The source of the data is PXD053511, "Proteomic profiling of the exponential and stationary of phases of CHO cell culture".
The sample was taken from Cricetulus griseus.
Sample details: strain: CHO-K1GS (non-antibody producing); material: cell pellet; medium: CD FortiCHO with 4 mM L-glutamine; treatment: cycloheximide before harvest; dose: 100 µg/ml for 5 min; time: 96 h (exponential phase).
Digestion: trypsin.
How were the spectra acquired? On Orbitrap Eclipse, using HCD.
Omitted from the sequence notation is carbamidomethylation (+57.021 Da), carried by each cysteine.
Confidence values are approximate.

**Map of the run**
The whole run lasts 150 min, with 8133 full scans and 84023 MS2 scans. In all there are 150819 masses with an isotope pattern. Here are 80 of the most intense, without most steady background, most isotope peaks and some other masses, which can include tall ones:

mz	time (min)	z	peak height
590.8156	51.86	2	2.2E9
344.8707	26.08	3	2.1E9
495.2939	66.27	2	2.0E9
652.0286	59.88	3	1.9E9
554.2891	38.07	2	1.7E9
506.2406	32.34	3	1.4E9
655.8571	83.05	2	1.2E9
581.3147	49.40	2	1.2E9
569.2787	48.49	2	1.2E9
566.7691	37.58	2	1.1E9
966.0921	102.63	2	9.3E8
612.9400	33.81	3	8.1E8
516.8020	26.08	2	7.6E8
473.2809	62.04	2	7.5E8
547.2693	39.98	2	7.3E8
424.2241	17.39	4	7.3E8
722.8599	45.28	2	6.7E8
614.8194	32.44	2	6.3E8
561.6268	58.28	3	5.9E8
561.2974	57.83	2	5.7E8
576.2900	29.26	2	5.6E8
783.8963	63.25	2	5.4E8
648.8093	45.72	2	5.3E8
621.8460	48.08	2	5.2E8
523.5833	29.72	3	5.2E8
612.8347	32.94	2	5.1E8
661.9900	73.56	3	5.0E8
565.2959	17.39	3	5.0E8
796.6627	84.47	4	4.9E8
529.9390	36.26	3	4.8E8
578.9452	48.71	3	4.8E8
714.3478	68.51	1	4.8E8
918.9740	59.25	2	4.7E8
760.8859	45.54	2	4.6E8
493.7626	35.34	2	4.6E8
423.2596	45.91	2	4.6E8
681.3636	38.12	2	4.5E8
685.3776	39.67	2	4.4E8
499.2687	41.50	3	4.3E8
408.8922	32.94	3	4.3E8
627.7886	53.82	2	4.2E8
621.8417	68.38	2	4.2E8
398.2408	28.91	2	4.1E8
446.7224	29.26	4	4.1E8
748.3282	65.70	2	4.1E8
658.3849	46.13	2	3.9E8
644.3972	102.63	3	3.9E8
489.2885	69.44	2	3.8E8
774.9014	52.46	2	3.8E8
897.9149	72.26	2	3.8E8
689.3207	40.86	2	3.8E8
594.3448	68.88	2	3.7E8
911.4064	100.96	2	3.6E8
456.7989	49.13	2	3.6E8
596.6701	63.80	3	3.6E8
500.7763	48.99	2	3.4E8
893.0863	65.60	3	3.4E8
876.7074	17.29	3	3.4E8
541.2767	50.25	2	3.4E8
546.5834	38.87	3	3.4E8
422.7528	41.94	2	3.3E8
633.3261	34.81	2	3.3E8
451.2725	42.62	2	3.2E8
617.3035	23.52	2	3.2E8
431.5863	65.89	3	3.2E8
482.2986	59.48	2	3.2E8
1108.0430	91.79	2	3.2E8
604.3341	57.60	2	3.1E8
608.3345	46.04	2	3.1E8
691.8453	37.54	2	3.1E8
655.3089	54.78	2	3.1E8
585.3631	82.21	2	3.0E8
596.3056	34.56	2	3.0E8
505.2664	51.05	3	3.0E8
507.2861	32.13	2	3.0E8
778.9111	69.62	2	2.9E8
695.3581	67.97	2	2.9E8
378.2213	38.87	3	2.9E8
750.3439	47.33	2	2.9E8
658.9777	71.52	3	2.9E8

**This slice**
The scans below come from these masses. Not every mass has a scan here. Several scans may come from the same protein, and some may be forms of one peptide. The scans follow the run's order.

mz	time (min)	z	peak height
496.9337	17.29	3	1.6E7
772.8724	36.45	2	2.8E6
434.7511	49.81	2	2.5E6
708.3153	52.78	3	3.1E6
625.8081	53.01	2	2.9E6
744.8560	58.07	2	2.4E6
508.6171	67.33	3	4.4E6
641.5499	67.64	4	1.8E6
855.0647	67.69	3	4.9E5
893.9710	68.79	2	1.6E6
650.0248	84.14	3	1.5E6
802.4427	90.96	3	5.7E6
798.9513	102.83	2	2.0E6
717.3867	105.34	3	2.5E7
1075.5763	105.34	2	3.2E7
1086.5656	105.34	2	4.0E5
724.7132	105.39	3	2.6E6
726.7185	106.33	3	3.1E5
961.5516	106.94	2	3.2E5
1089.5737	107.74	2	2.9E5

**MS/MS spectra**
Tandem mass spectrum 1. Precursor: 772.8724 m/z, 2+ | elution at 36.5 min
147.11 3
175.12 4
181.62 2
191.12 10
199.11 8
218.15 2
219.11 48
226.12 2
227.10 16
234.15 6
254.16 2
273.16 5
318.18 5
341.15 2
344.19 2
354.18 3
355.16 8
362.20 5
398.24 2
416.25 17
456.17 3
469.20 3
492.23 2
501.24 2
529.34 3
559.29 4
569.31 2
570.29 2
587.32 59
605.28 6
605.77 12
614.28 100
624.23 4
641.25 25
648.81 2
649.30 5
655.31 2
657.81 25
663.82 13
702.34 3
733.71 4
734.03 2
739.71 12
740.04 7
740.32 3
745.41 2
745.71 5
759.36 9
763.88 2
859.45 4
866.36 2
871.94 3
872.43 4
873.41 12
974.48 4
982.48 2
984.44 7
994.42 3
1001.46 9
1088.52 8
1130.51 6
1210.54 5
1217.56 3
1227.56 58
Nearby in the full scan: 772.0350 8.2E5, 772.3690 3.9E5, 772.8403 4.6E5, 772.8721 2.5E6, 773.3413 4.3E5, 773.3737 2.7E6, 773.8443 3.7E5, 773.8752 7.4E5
Proposed peptides:
- FAVPEQNGDPQQSK, 99%
From: WD repeat domain 36 (Wdr36, A0A8C2M152)
Fragment matches: 147.11 y1 | 234.15 y2 | 362.20 y3 | 587.32 y5 | 702.34 y6 | 759.36 y7 | 873.41 y8 | 1001.46 y9 | 501.24 y9^2 | 1130.51 y10 | 1227.56 y11 | 614.28 y11^2 | 663.82 y12^2 | 219.11 b2 | 318.18 b3 | 344.19 y3-H2O | 569.31 y5-H2O | 570.29 y5-NH3 | 984.44 y9-NH3 | 492.23 y9-H2O^2 | 1210.54 y11-NH3 | 605.28 y11-H2O^2 | 605.77 y11-NH3^2 | 655.31 b6-NH3 | 191.12 a2 | 199.11 internal PE-CO | 226.12 internal PQ | 227.10 internal PE | 341.15 internal DPQ | 354.18 internal PQQ | 355.16 internal PEQ | 469.20 internal PEQN | 641.25 internal PEQNGD

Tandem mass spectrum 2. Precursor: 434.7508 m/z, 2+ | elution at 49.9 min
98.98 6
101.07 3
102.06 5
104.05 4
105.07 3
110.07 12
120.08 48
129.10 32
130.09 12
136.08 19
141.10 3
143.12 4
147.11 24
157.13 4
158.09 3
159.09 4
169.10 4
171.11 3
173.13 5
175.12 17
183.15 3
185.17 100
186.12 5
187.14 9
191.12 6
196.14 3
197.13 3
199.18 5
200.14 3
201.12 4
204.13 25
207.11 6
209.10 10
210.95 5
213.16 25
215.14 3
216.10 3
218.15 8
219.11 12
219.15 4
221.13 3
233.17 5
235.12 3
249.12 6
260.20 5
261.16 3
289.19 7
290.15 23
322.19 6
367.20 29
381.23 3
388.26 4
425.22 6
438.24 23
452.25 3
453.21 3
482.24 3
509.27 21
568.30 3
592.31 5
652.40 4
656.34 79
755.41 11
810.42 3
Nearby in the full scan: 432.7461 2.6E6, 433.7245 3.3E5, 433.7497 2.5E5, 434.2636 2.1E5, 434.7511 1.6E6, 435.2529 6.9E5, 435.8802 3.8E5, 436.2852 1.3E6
Proposed peptides:
- LVFAAYGK, 99%
From: WD repeat domain 36 (Wdr36, A0A8C2M152)
Fragment matches: 147.11 y1 | 204.13 y2 | 367.20 y3 | 438.24 y4 | 509.27 y5 | 656.34 y6 | 755.41 y7 | 213.16 b2 | 129.10 y1-H2O | 130.09 y1-NH3 | 186.12 y2-H2O | 185.17 a2 | 191.12 internal FA-CO | 219.11 internal FA | 290.15 internal FAA | 453.21 internal FAAY | 120.08 imm(F) | 136.08 imm(Y)

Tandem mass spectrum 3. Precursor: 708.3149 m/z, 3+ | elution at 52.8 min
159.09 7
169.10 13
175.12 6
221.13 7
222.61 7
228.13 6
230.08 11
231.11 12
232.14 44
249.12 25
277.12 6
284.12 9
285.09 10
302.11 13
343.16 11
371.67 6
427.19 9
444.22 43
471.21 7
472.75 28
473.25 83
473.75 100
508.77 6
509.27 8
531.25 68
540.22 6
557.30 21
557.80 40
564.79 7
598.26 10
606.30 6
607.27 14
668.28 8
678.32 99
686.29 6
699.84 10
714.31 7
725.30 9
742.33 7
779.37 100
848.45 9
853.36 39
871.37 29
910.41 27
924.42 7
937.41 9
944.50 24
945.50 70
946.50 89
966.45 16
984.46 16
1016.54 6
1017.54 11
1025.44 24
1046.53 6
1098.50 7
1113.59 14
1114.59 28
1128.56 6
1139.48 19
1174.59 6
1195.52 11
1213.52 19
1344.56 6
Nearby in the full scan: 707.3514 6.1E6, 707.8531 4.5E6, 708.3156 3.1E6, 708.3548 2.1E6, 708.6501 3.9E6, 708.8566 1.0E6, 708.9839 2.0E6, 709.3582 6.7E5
Proposed peptides:
- EFSGHQGQINDMTFSPDGR, 99%
From: WD repeat domain 36 (Wdr36, A0A8C2M152)
Fragment matches: 175.12 y1 | 232.14 y2 | 444.22 y4 | 222.61 y4^2 | 531.25 y5 | 678.32 y6 | 779.37 y7 | 910.41 y8 | 1025.44 y9 | 1139.48 y10 | 277.12 b2 | 686.29 b6 | 871.37 b8 | 984.46 b9 | 1098.50 b10 | 1213.52 b11 | 607.27 b11^2 | 1344.56 b12 | 427.19 y4-NH3 | 540.22 b5-H2O | 668.28 b6-H2O | 725.30 b7-H2O | 853.36 b8-H2O | 966.45 b9-H2O | 1195.52 b11-H2O | 598.26 b11-H2O^2 | 714.31 b13-H2O^2 | 249.12 a2 | 228.13 internal IN | 230.08 internal ND | 343.16 internal IND

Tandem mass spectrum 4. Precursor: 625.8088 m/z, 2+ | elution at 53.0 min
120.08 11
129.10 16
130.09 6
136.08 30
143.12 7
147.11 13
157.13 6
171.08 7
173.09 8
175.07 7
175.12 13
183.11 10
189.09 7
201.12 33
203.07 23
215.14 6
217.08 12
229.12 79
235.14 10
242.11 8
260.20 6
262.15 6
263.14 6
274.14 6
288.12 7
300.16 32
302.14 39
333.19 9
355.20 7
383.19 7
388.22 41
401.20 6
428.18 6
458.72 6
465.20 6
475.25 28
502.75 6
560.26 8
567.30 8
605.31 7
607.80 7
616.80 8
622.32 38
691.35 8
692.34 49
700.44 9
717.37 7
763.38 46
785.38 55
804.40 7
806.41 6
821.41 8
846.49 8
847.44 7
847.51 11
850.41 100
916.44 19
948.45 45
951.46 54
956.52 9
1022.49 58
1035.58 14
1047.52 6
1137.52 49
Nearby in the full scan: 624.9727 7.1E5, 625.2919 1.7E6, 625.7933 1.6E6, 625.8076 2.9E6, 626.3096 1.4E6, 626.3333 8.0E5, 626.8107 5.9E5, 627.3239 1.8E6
Proposed peptides:
- IDATSAS(fo)MLASR, 55%
From: Protein disulfide-isomerase (H671_8g19557, A0A061HWS2), if the peptide is right
Fragment matches: 175.12 y1 | 262.15 y2 | 333.19 y3 | 692.34 y6 | 763.38 y7 | 850.41 y8 | 951.46 y9 | 1022.49 y10 | 1137.52 y11 | 229.12 b2 | 300.16 b3 | 401.20 b4 | 502.75 y10-H2O^2 | 560.26 y11-H2O^2 | 383.19 b4-H2O | 201.12 a2 | 616.80 parent-H2O^2 | 171.08 internal TS-H2O | 173.09 internal AT | 189.09 internal TS | 288.12 internal DAT

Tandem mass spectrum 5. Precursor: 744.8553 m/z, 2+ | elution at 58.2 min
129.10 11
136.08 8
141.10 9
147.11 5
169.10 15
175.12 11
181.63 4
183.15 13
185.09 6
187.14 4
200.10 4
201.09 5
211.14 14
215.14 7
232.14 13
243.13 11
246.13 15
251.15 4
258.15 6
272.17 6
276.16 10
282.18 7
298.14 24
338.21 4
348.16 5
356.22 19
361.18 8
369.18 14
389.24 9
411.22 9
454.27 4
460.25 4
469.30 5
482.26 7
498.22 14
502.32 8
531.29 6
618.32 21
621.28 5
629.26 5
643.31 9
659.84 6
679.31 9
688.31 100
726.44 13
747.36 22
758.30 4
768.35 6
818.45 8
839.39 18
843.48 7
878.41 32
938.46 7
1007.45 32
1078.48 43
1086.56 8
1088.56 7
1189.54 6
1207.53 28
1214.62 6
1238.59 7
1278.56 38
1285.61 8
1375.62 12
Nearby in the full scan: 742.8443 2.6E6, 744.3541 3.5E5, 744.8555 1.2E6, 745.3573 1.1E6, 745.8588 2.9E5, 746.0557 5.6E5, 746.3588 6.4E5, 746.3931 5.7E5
Proposed peptides:
- IPAEAEMESAVEGR, 99%
From: WD repeat domain 36 (Wdr36, A0A8C2M152)
Fragment matches: 175.12 y1 | 232.14 y2 | 361.18 y3 | 460.25 y4 | 531.29 y5 | 618.32 y6 | 747.36 y7 | 878.41 y8 | 1007.45 y9 | 1078.48 y10 | 1207.53 y11 | 1278.56 y12 | 1375.62 y13 | 688.31 y13^2 | 211.14 b2 | 282.18 b3 | 411.22 b4 | 482.26 b5 | 679.31 y13-H2O^2 | 183.15 a2 | 454.27 a5 | 141.10 internal PA-CO | 169.10 internal PA | 201.09 internal AE | 258.15 internal SAV | 298.14 internal PAE | 369.18 internal PAEA | 498.22 internal PAEAE | 629.26 internal PAEAEM

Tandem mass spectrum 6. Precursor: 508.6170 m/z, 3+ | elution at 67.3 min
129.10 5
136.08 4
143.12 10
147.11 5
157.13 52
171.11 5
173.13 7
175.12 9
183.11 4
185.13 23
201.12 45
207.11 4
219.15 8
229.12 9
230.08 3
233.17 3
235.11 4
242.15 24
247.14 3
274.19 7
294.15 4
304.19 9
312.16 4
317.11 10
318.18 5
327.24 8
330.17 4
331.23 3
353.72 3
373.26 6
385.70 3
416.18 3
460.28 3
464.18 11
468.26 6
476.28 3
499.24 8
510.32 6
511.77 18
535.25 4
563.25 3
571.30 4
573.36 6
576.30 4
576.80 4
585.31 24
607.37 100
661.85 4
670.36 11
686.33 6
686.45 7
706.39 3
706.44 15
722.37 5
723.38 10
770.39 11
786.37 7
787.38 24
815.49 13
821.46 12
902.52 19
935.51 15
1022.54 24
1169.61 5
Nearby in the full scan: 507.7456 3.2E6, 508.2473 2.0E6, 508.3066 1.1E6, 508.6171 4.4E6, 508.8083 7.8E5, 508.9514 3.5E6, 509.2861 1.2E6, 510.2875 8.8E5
Proposed peptides:
- ALGLFSNDVPHVVR, 99%
From: WD repeat domain 36 (Wdr36, A0A8C2M152)
Fragment matches: 175.12 y1 | 274.19 y2 | 373.26 y3 | 510.32 y4 | 607.37 y5 | 304.19 y5^2 | 706.44 y6 | 353.72 y6^2 | 821.46 y7 | 935.51 y8 | 468.26 y8^2 | 1022.54 y9 | 511.77 y9^2 | 1169.61 y10 | 585.31 y10^2 | 670.36 y12^2 | 185.13 b2 | 242.15 b3 | 576.30 b11^2 | 576.80 y10-NH3^2 | 661.85 y12-NH3^2 | 157.13 a2 | 143.12 internal LG-CO | 171.11 internal LG | 207.11 internal FS-CO | 230.08 internal ND | 235.11 internal FS | 312.16 internal DVP | 317.11 internal SND | 318.18 internal GLF | 416.18 internal SNDV | 464.18 internal FSND

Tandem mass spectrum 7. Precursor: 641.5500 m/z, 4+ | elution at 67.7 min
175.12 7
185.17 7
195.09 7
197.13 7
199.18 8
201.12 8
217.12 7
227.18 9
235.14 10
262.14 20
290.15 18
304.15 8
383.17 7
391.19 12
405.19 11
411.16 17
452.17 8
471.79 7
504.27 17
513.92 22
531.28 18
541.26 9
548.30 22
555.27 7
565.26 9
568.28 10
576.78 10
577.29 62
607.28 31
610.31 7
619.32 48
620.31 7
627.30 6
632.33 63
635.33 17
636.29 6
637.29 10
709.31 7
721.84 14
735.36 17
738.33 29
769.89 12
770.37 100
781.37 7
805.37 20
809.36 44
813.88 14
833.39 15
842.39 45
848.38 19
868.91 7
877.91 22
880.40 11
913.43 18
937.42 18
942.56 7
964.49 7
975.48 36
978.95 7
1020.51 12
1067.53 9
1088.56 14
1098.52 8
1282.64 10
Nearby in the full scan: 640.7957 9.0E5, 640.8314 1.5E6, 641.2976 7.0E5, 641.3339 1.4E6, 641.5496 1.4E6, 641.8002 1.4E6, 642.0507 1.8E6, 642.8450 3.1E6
Proposed peptides:
- TDGHPVMAAGSPCGHIGLWDLEDK, 99%
From: WD repeat domain 36 (Wdr36, A0A8C2M152)
Fragment matches: 262.14 y2 | 391.19 y3 | 504.27 y4 | 805.37 y6 | 975.48 y8 | 1088.56 y9 | 1282.64 y11 | 721.84 y12^2 | 770.37 y13^2 | 513.92 y13^3 | 813.88 y14^2 | 842.39 y15^2 | 877.91 y16^2 | 913.43 y17^2 | 978.95 y18^2 | 411.16 b4 | 607.28 b6 | 304.15 b6^2 | 738.33 b7 | 809.36 b8 | 405.19 b8^2 | 880.40 b9 | 937.42 b10 | 833.39 y15-H2O^2 | 868.91 y16-H2O^2 | 383.17 a4 | 781.37 a8 | 195.09 internal GH | 197.13 internal PV | 452.17 internal PCGH | 565.26 internal PCGHI

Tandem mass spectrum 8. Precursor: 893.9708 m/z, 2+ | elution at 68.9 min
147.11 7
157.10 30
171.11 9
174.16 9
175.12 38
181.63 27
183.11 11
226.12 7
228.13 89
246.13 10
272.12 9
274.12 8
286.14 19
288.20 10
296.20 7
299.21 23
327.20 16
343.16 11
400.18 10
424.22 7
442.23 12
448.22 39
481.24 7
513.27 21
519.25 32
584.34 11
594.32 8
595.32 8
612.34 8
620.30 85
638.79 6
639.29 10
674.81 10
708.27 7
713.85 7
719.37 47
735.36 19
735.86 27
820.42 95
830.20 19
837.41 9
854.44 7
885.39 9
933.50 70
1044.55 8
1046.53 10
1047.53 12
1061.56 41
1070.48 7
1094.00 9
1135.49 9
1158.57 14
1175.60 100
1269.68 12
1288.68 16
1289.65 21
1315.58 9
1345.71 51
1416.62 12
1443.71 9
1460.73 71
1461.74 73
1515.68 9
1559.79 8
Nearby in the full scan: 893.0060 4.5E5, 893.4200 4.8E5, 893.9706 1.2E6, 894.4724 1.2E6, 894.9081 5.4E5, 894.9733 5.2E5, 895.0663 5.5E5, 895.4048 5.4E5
Proposed peptides:
- GVAVDGLNQLTVTAGSER, 99%
From: WD repeat domain 36 (Wdr36, A0A8C2M152)
Fragment matches: 175.12 y1 | 448.22 y4 | 519.25 y5 | 620.30 y6 | 719.37 y7 | 820.42 y8 | 933.50 y9 | 1061.56 y10 | 1175.60 y11 | 1288.68 y12 | 1345.71 y13 | 1460.73 y14 | 1559.79 y15 | 157.10 b2 | 228.13 b3 | 327.20 b4 | 442.23 b5 | 612.34 b7 | 854.44 b9 | 1158.57 y11-NH3 | 1443.71 y14-NH3 | 424.22 b5-H2O | 481.24 b6-H2O | 594.32 b7-H2O | 837.41 b9-NH3 | 299.21 a4 | 584.34 a7 | 171.11 internal VA | 272.12 internal VDG | 286.14 internal AVD | 343.16 internal AVDG | 400.18 internal DGLN | 1461.74 y14 iso1

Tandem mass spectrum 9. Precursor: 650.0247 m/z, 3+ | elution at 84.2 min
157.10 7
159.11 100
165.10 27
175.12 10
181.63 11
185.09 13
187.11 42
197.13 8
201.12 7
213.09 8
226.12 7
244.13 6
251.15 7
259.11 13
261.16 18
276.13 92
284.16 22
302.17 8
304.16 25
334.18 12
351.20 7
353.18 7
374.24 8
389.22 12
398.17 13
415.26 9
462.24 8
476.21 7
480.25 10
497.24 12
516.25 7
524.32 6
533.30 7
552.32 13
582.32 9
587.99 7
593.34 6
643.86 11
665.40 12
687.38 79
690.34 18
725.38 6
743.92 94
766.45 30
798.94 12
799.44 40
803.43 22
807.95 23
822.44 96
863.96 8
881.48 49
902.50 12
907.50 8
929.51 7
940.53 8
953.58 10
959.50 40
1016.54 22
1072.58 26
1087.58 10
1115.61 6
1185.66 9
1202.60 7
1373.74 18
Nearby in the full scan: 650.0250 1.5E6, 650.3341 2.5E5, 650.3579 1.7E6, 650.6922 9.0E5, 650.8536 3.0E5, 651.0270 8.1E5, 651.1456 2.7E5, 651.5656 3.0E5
Proposed peptides:
- SVFQISTILHPSTYLNK, 99%
From: WD repeat domain 36 (Wdr36, A0A8C2M152)
Fragment matches: 261.16 y2 | 374.24 y3 | 725.38 y6 | 822.44 y7 | 959.50 y8 | 480.25 y8^2 | 1072.58 y9 | 1185.66 y10 | 593.34 y10^2 | 643.86 y11^2 | 1373.74 y12 | 687.38 y12^2 | 743.92 y13^2 | 807.95 y14^2 | 881.48 y15^2 | 587.99 y15^3 | 187.11 b2 | 334.18 b3 | 462.24 b4 | 244.13 y2-NH3 | 798.94 y14-H2O^2 | 799.44 y14-NH3^2 | 159.11 a2 | 157.10 internal PS-CO | 185.09 internal PS | 201.12 internal IS | 251.15 internal LH | 276.13 internal FQ | 284.16 internal IST-H2O | 302.17 internal IST | 389.22 internal FQI | 415.26 internal ISTI

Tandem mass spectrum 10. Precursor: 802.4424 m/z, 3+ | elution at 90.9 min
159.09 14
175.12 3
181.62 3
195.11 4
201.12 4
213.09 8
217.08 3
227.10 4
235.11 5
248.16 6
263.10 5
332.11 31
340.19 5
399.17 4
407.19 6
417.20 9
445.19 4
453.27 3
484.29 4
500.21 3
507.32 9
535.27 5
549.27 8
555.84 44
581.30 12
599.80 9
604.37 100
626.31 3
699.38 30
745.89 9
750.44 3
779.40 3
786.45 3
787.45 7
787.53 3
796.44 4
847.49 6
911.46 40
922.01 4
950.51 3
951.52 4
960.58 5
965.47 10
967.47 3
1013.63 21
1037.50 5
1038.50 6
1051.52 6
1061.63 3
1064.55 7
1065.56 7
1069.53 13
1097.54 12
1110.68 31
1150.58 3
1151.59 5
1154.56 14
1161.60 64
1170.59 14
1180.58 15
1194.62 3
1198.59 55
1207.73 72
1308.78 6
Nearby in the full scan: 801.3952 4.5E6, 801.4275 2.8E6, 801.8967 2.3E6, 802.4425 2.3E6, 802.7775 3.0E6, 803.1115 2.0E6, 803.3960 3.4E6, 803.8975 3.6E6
Proposed peptides:
- VREVSQPDWTPPPEVTLLLTK, 99%
From: Protein disulfide-isomerase (H671_8g19557, A0A061HWS2)
Fragment matches: 248.16 y2 | 787.53 y7 | 1013.63 y9 | 507.32 y9^2 | 1110.68 y10 | 555.84 y10^2 | 1207.73 y11 | 604.37 y11^2 | 1308.78 y12 | 484.29 b4 | 699.38 b6 | 796.44 b7 | 911.46 b8 | 1097.54 b9 | 549.27 b9^2 | 1198.59 b10 | 599.80 b10^2 | 1180.58 b10-H2O | 1170.59 a10 | 195.11 internal PP | 201.12 internal VT | 213.09 internal PD | 227.10 internal PE | 399.17 internal PDW | 500.21 internal PDWT | 159.09 imm(W)
Looks chimeric with: TDDIPVWDQEFLK, charge 2, m/z 803.40; its peaks: 217.08 b2 | 332.11 b3 | 445.19 b4 | 779.40 y6 | 965.47 y7 | 1064.55 y8 | 1161.60 y9

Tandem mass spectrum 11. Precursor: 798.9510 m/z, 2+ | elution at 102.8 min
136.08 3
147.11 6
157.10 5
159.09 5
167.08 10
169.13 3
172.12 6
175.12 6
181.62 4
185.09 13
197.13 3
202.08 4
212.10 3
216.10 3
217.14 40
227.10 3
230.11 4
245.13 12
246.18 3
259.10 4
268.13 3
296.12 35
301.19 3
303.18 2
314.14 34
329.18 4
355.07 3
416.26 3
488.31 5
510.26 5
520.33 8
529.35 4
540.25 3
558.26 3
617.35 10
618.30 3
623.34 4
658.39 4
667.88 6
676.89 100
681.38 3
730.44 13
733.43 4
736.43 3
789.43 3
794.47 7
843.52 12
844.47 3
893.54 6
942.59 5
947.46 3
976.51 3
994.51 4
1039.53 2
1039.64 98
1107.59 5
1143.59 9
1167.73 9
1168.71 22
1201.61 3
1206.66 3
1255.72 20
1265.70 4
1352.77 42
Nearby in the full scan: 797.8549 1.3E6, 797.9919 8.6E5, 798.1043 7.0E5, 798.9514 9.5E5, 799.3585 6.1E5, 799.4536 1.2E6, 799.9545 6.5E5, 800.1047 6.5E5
Proposed peptides:
- MLPSEPVLLEELVK, 99%
From: WD repeat domain 36 (Wdr36, A0A8C2M152)
Fragment matches: 147.11 y1 | 246.18 y2 | 488.31 y4 | 617.35 y5 | 730.44 y6 | 843.52 y7 | 942.59 y8 | 1039.64 y9 | 520.33 y9^2 | 1255.72 y11 | 1352.77 y12 | 676.89 y12^2 | 733.43 y13^2 | 245.13 b2 | 558.26 b5 | 667.88 y12-H2O^2 | 540.25 b5-H2O | 217.14 a2 | 157.10 internal PS-CO | 167.08 internal PS-H2O | 169.13 internal PV-CO | 185.09 internal PS | 197.13 internal PV | 227.10 internal EP | 296.12 internal PSE-H2O | 314.14 internal PSE | 510.26 internal PSEPV | 623.34 internal PSEPVL | 681.38 internal PVLLEE
Looks chimeric with: NSGMPPGAAAIAVLPVTLDTPMNR, charge 3, m/z 798.42; its peaks: 175.12 y1 | 202.08 b2 | 259.10 b3 | 618.30 y5 | 947.46 y8 | 1143.59 y10

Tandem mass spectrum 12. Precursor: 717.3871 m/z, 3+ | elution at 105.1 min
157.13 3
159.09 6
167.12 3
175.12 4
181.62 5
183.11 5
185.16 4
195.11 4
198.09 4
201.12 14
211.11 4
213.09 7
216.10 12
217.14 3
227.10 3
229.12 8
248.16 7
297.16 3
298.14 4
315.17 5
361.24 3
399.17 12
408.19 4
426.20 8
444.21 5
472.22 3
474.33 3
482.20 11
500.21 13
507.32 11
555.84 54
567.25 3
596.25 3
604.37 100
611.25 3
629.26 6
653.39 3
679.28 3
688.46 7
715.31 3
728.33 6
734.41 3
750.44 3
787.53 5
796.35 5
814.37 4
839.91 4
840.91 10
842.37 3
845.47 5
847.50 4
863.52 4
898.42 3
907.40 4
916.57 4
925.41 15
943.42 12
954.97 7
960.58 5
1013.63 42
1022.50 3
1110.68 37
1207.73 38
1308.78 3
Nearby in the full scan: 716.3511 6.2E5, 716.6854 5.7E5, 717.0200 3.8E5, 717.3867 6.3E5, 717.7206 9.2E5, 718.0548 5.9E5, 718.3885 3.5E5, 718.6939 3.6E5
Against scan 10, the neutral mass is about 255.17 Da lighter. Recurring here: that scan's y7, y9, y9^2, y10, y10^2, y11, y11^2 and y12. Moved by the same mass: scan 10's b4 to 229.12 (b2 here), b6 to 444.21 (b4 here), b9 to 842.37 (b7 here), b10 to 943.42 (b8 here).
Proposed peptides:
- EVSQPDWTPPPEVTLLLTK, 99%
From: Protein disulfide-isomerase (H671_8g19557, A0A061HWS2)
Fragment matches: 248.16 y2 | 361.24 y3 | 474.33 y4 | 688.46 y6 | 787.53 y7 | 916.57 y8 | 1013.63 y9 | 507.32 y9^2 | 1110.68 y10 | 555.84 y10^2 | 1207.73 y11 | 604.37 y11^2 | 1308.78 y12 | 229.12 b2 | 444.21 b4 | 842.37 b7 | 943.42 b8 | 211.11 b2-H2O | 298.14 b3-H2O | 426.20 b4-H2O | 925.41 b8-H2O | 201.12 a2 | 167.12 internal PP-CO | 195.11 internal PP | 198.09 internal SQ-H2O | 213.09 internal PD | 216.10 internal SQ | 227.10 internal PE | 297.16 internal VSQ-H2O | 315.17 internal VSQ | 399.17 internal PDW | 500.21 internal PDWT | 653.39 internal PEVTLL | 159.09 imm(W)

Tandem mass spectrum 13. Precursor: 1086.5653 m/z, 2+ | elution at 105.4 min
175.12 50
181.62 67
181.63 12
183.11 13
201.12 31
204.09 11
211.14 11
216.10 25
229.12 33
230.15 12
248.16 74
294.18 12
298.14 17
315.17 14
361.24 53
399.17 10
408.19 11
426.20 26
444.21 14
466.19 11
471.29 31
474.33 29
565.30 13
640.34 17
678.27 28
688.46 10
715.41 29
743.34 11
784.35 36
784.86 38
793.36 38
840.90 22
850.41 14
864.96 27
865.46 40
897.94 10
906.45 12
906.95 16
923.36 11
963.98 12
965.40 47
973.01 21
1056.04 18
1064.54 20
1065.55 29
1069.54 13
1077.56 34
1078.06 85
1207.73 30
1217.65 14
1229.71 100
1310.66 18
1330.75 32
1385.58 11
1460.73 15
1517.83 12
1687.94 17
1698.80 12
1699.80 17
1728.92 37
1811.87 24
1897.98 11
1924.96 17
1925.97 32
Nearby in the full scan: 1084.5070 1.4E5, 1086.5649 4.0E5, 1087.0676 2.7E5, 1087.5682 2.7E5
Relative to scan 12, this peptide measures about 21.98 Da heavier. Recurring here: that scan's b2, b4, y2, y3, y4 and y6. Shifted by that mass: scan 12's y11 to 1229.71, y12 to 1330.75.
Proposed peptides:
- EVSQPDWTPPPEVTLLLTK plus a sodium ion in place of a proton (+21.982 Da), site not determined, 90%
From: Protein disulfide-isomerase (H671_8g19557, A0A061HWS2)
Fragment matches: 248.16 y2 | 361.24 y3 | 474.33 y4 | 688.46 y6 | 1229.71 y11 | 1330.75 y12 | 1728.92 y15 | 864.96 y15^2 | 229.12 b2 | 444.21 b4 | 1698.80 b15 | 1811.87 b16 | 1924.96 b17 | 230.15 y2-H2O | 298.14 b3-H2O | 426.20 b4-H2O | 201.12 a2 | 1077.56 parent-H2O^2 | 1078.06 parent-NH3^2 | 216.10 internal SQ | 315.17 internal VSQ | 399.17 internal PDW | 865.46 y15^2 iso1 | 1699.80 b15 iso1 | 1925.97 b17 iso1

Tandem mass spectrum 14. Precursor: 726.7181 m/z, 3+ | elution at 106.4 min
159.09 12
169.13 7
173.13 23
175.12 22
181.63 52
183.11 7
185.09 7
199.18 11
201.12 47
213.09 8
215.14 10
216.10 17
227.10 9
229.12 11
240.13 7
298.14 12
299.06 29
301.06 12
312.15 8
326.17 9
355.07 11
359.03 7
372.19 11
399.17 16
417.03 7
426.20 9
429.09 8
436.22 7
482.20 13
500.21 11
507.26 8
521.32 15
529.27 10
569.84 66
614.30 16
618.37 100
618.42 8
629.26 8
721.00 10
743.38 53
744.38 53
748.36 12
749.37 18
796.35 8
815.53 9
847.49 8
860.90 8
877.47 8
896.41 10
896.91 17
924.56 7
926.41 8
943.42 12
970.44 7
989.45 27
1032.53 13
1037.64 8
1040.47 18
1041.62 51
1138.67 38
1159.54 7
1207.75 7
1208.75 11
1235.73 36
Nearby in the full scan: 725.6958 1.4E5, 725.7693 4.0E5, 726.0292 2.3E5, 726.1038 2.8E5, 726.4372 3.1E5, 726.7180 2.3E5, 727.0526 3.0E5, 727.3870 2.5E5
Proposed peptides:
- EVSQPDWTPPPEVTLLLT(fo)K, 20%
- EVSQPDWTPPPEVT(fo)LLLTK, 20%
From: Protein disulfide-isomerase (H671_8g19557, A0A061HWS2), if the peptide is right
Fragment matches for the first candidate: 815.53 y7 | 1041.62 y9 | 521.32 y9^2 | 1138.67 y10 | 569.84 y10^2 | 1235.73 y11 | 618.37 y11^2 | 229.12 b2 | 943.42 b8 | 1040.47 b9 | 298.14 b3-H2O | 426.20 b4-H2O | 201.12 a2 | 326.17 internal PEV | 399.17 internal PDW | 500.21 internal PDWT | 159.09 imm(W)

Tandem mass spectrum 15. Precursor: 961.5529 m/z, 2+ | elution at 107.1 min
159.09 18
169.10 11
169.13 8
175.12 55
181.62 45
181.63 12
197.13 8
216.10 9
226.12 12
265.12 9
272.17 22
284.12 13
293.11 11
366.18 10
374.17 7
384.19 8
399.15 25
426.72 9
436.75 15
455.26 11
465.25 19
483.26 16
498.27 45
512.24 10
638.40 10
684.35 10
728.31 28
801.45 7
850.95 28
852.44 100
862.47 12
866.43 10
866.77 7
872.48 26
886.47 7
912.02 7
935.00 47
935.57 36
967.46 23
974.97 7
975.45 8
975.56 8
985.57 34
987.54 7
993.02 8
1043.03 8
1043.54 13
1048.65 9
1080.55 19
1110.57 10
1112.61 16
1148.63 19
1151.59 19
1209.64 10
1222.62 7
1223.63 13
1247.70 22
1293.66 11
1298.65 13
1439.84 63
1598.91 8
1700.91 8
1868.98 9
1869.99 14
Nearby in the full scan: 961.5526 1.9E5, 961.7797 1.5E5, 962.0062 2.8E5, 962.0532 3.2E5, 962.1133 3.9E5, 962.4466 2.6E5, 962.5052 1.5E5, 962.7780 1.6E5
Proposed peptides:
- VPQSAPFFIPTVPGLVPR, 90%
From: WD repeat domain 36 (Wdr36, A0A8C2M152)
Fragment matches: 175.12 y1 | 272.17 y2 | 638.40 y6 | 935.57 y9 | 1048.65 y10 | 1439.84 y13 | 912.02 y17^2 | 197.13 b2 | 483.26 b5 | 987.54 b9 | 465.25 b5-H2O | 169.13 a2 | 455.26 a5 | 384.19 internal PQSA

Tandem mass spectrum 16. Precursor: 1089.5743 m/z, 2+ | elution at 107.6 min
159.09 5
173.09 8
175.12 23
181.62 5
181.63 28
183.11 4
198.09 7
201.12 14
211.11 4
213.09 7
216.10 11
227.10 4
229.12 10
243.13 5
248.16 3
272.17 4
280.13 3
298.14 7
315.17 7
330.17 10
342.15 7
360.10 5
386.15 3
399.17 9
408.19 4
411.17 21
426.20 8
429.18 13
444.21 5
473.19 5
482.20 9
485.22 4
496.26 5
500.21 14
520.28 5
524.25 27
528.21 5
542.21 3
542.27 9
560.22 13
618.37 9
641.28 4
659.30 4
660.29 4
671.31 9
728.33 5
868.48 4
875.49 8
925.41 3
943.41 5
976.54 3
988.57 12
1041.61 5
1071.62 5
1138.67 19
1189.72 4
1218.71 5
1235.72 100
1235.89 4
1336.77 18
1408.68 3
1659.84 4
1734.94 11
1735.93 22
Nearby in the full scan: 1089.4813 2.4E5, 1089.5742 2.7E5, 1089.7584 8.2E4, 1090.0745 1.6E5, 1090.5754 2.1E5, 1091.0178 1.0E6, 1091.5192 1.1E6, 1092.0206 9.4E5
Proposed peptides:
- EVSQPDWTPPPEVT(fo)LLLTK, 35%
From: Protein disulfide-isomerase (H671_8g19557, A0A061HWS2), if the peptide is right
Fragment matches: 248.16 y2 | 1041.61 y9 | 1138.67 y10 | 1235.72 y11 | 618.37 y11^2 | 1336.77 y12 | 1734.94 y15 | 229.12 b2 | 444.21 b4 | 943.41 b8 | 211.11 b2-H2O | 298.14 b3-H2O | 426.20 b4-H2O | 925.41 b8-H2O | 201.12 a2 | 315.17 internal VSQ | 399.17 internal PDW | 500.21 internal PDWT | 520.28 internal PPPEV | 159.09 imm(W) | 1735.93 y15 iso1

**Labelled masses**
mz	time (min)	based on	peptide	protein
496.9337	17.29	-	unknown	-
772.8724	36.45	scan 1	FAVPEQNGDPQQSK	Wdr36
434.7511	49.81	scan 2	LVFAAYGK	Wdr36
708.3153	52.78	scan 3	EFSGHQGQINDMTFSPDGR	Wdr36
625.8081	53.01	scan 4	IDATSAS(fo)MLASR (uncertain)	Protein disulfide-isomerase (A0A061HWS2), if the peptide is right
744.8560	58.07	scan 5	IPAEAEMESAVEGR	Wdr36
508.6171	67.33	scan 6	ALGLFSNDVPHVVR	Wdr36
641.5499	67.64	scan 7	TDGHPVMAAGSPCGHIGLWDLEDK	Wdr36
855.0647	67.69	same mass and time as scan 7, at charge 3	TDGHPVMAAGSPCGHIGLWDLEDK	Wdr36
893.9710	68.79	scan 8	GVAVDGLNQLTVTAGSER	Wdr36
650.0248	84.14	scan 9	SVFQISTILHPSTYLNK	Wdr36
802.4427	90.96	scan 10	VREVSQPDWTPPPEVTLLLTK	Protein disulfide-isomerase (A0A061HWS2)
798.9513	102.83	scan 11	MLPSEPVLLEELVK	Wdr36
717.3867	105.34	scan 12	EVSQPDWTPPPEVTLLLTK	Protein disulfide-isomerase (A0A061HWS2)
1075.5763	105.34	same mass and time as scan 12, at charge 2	EVSQPDWTPPPEVTLLLTK	Protein disulfide-isomerase (A0A061HWS2)
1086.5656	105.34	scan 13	EVSQPDWTPPPEVTLLLTK with a sodium ion in place of a proton (+21.982 Da) (unlocalised)	Protein disulfide-isomerase (A0A061HWS2)
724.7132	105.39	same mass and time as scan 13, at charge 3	EVSQPDWTPPPEVTLLLTK + a sodium ion in place of a proton (+21.982 Da) (site open)	Protein disulfide-isomerase (A0A061HWS2)
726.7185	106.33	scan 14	EVSQPDWTPPPEVTLLLT(fo)K (only a guess)	Protein disulfide-isomerase (A0A061HWS2), if the peptide is right
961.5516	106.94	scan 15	VPQSAPFFIPTVPGLVPR	Wdr36
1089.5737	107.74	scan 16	EVSQPDWTPPPEVT(fo)LLLTK (only a guess)	Protein disulfide-isomerase (A0A061HWS2), if the peptide is right

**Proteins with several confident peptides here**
- Scans 1, 2, 3, 5, 6, 7, 8, 9, 11 and 15: 10 peptides of WD repeat domain 36 (Wdr36, A0A8C2M152). These scans cover residues 20-33, 44-57, 105-112, 172-188, 268-291, 513-530, 586-604, 752-783 and 876-889 of its 920 residues.
- Scans 10, 12 and 13: 2 peptides of Protein disulfide-isomerase (H671_8g19557, A0A061HWS2). These scans cover residues 889-909 of its 1370 residues. Scans 4, 14 and 16 may belong here too.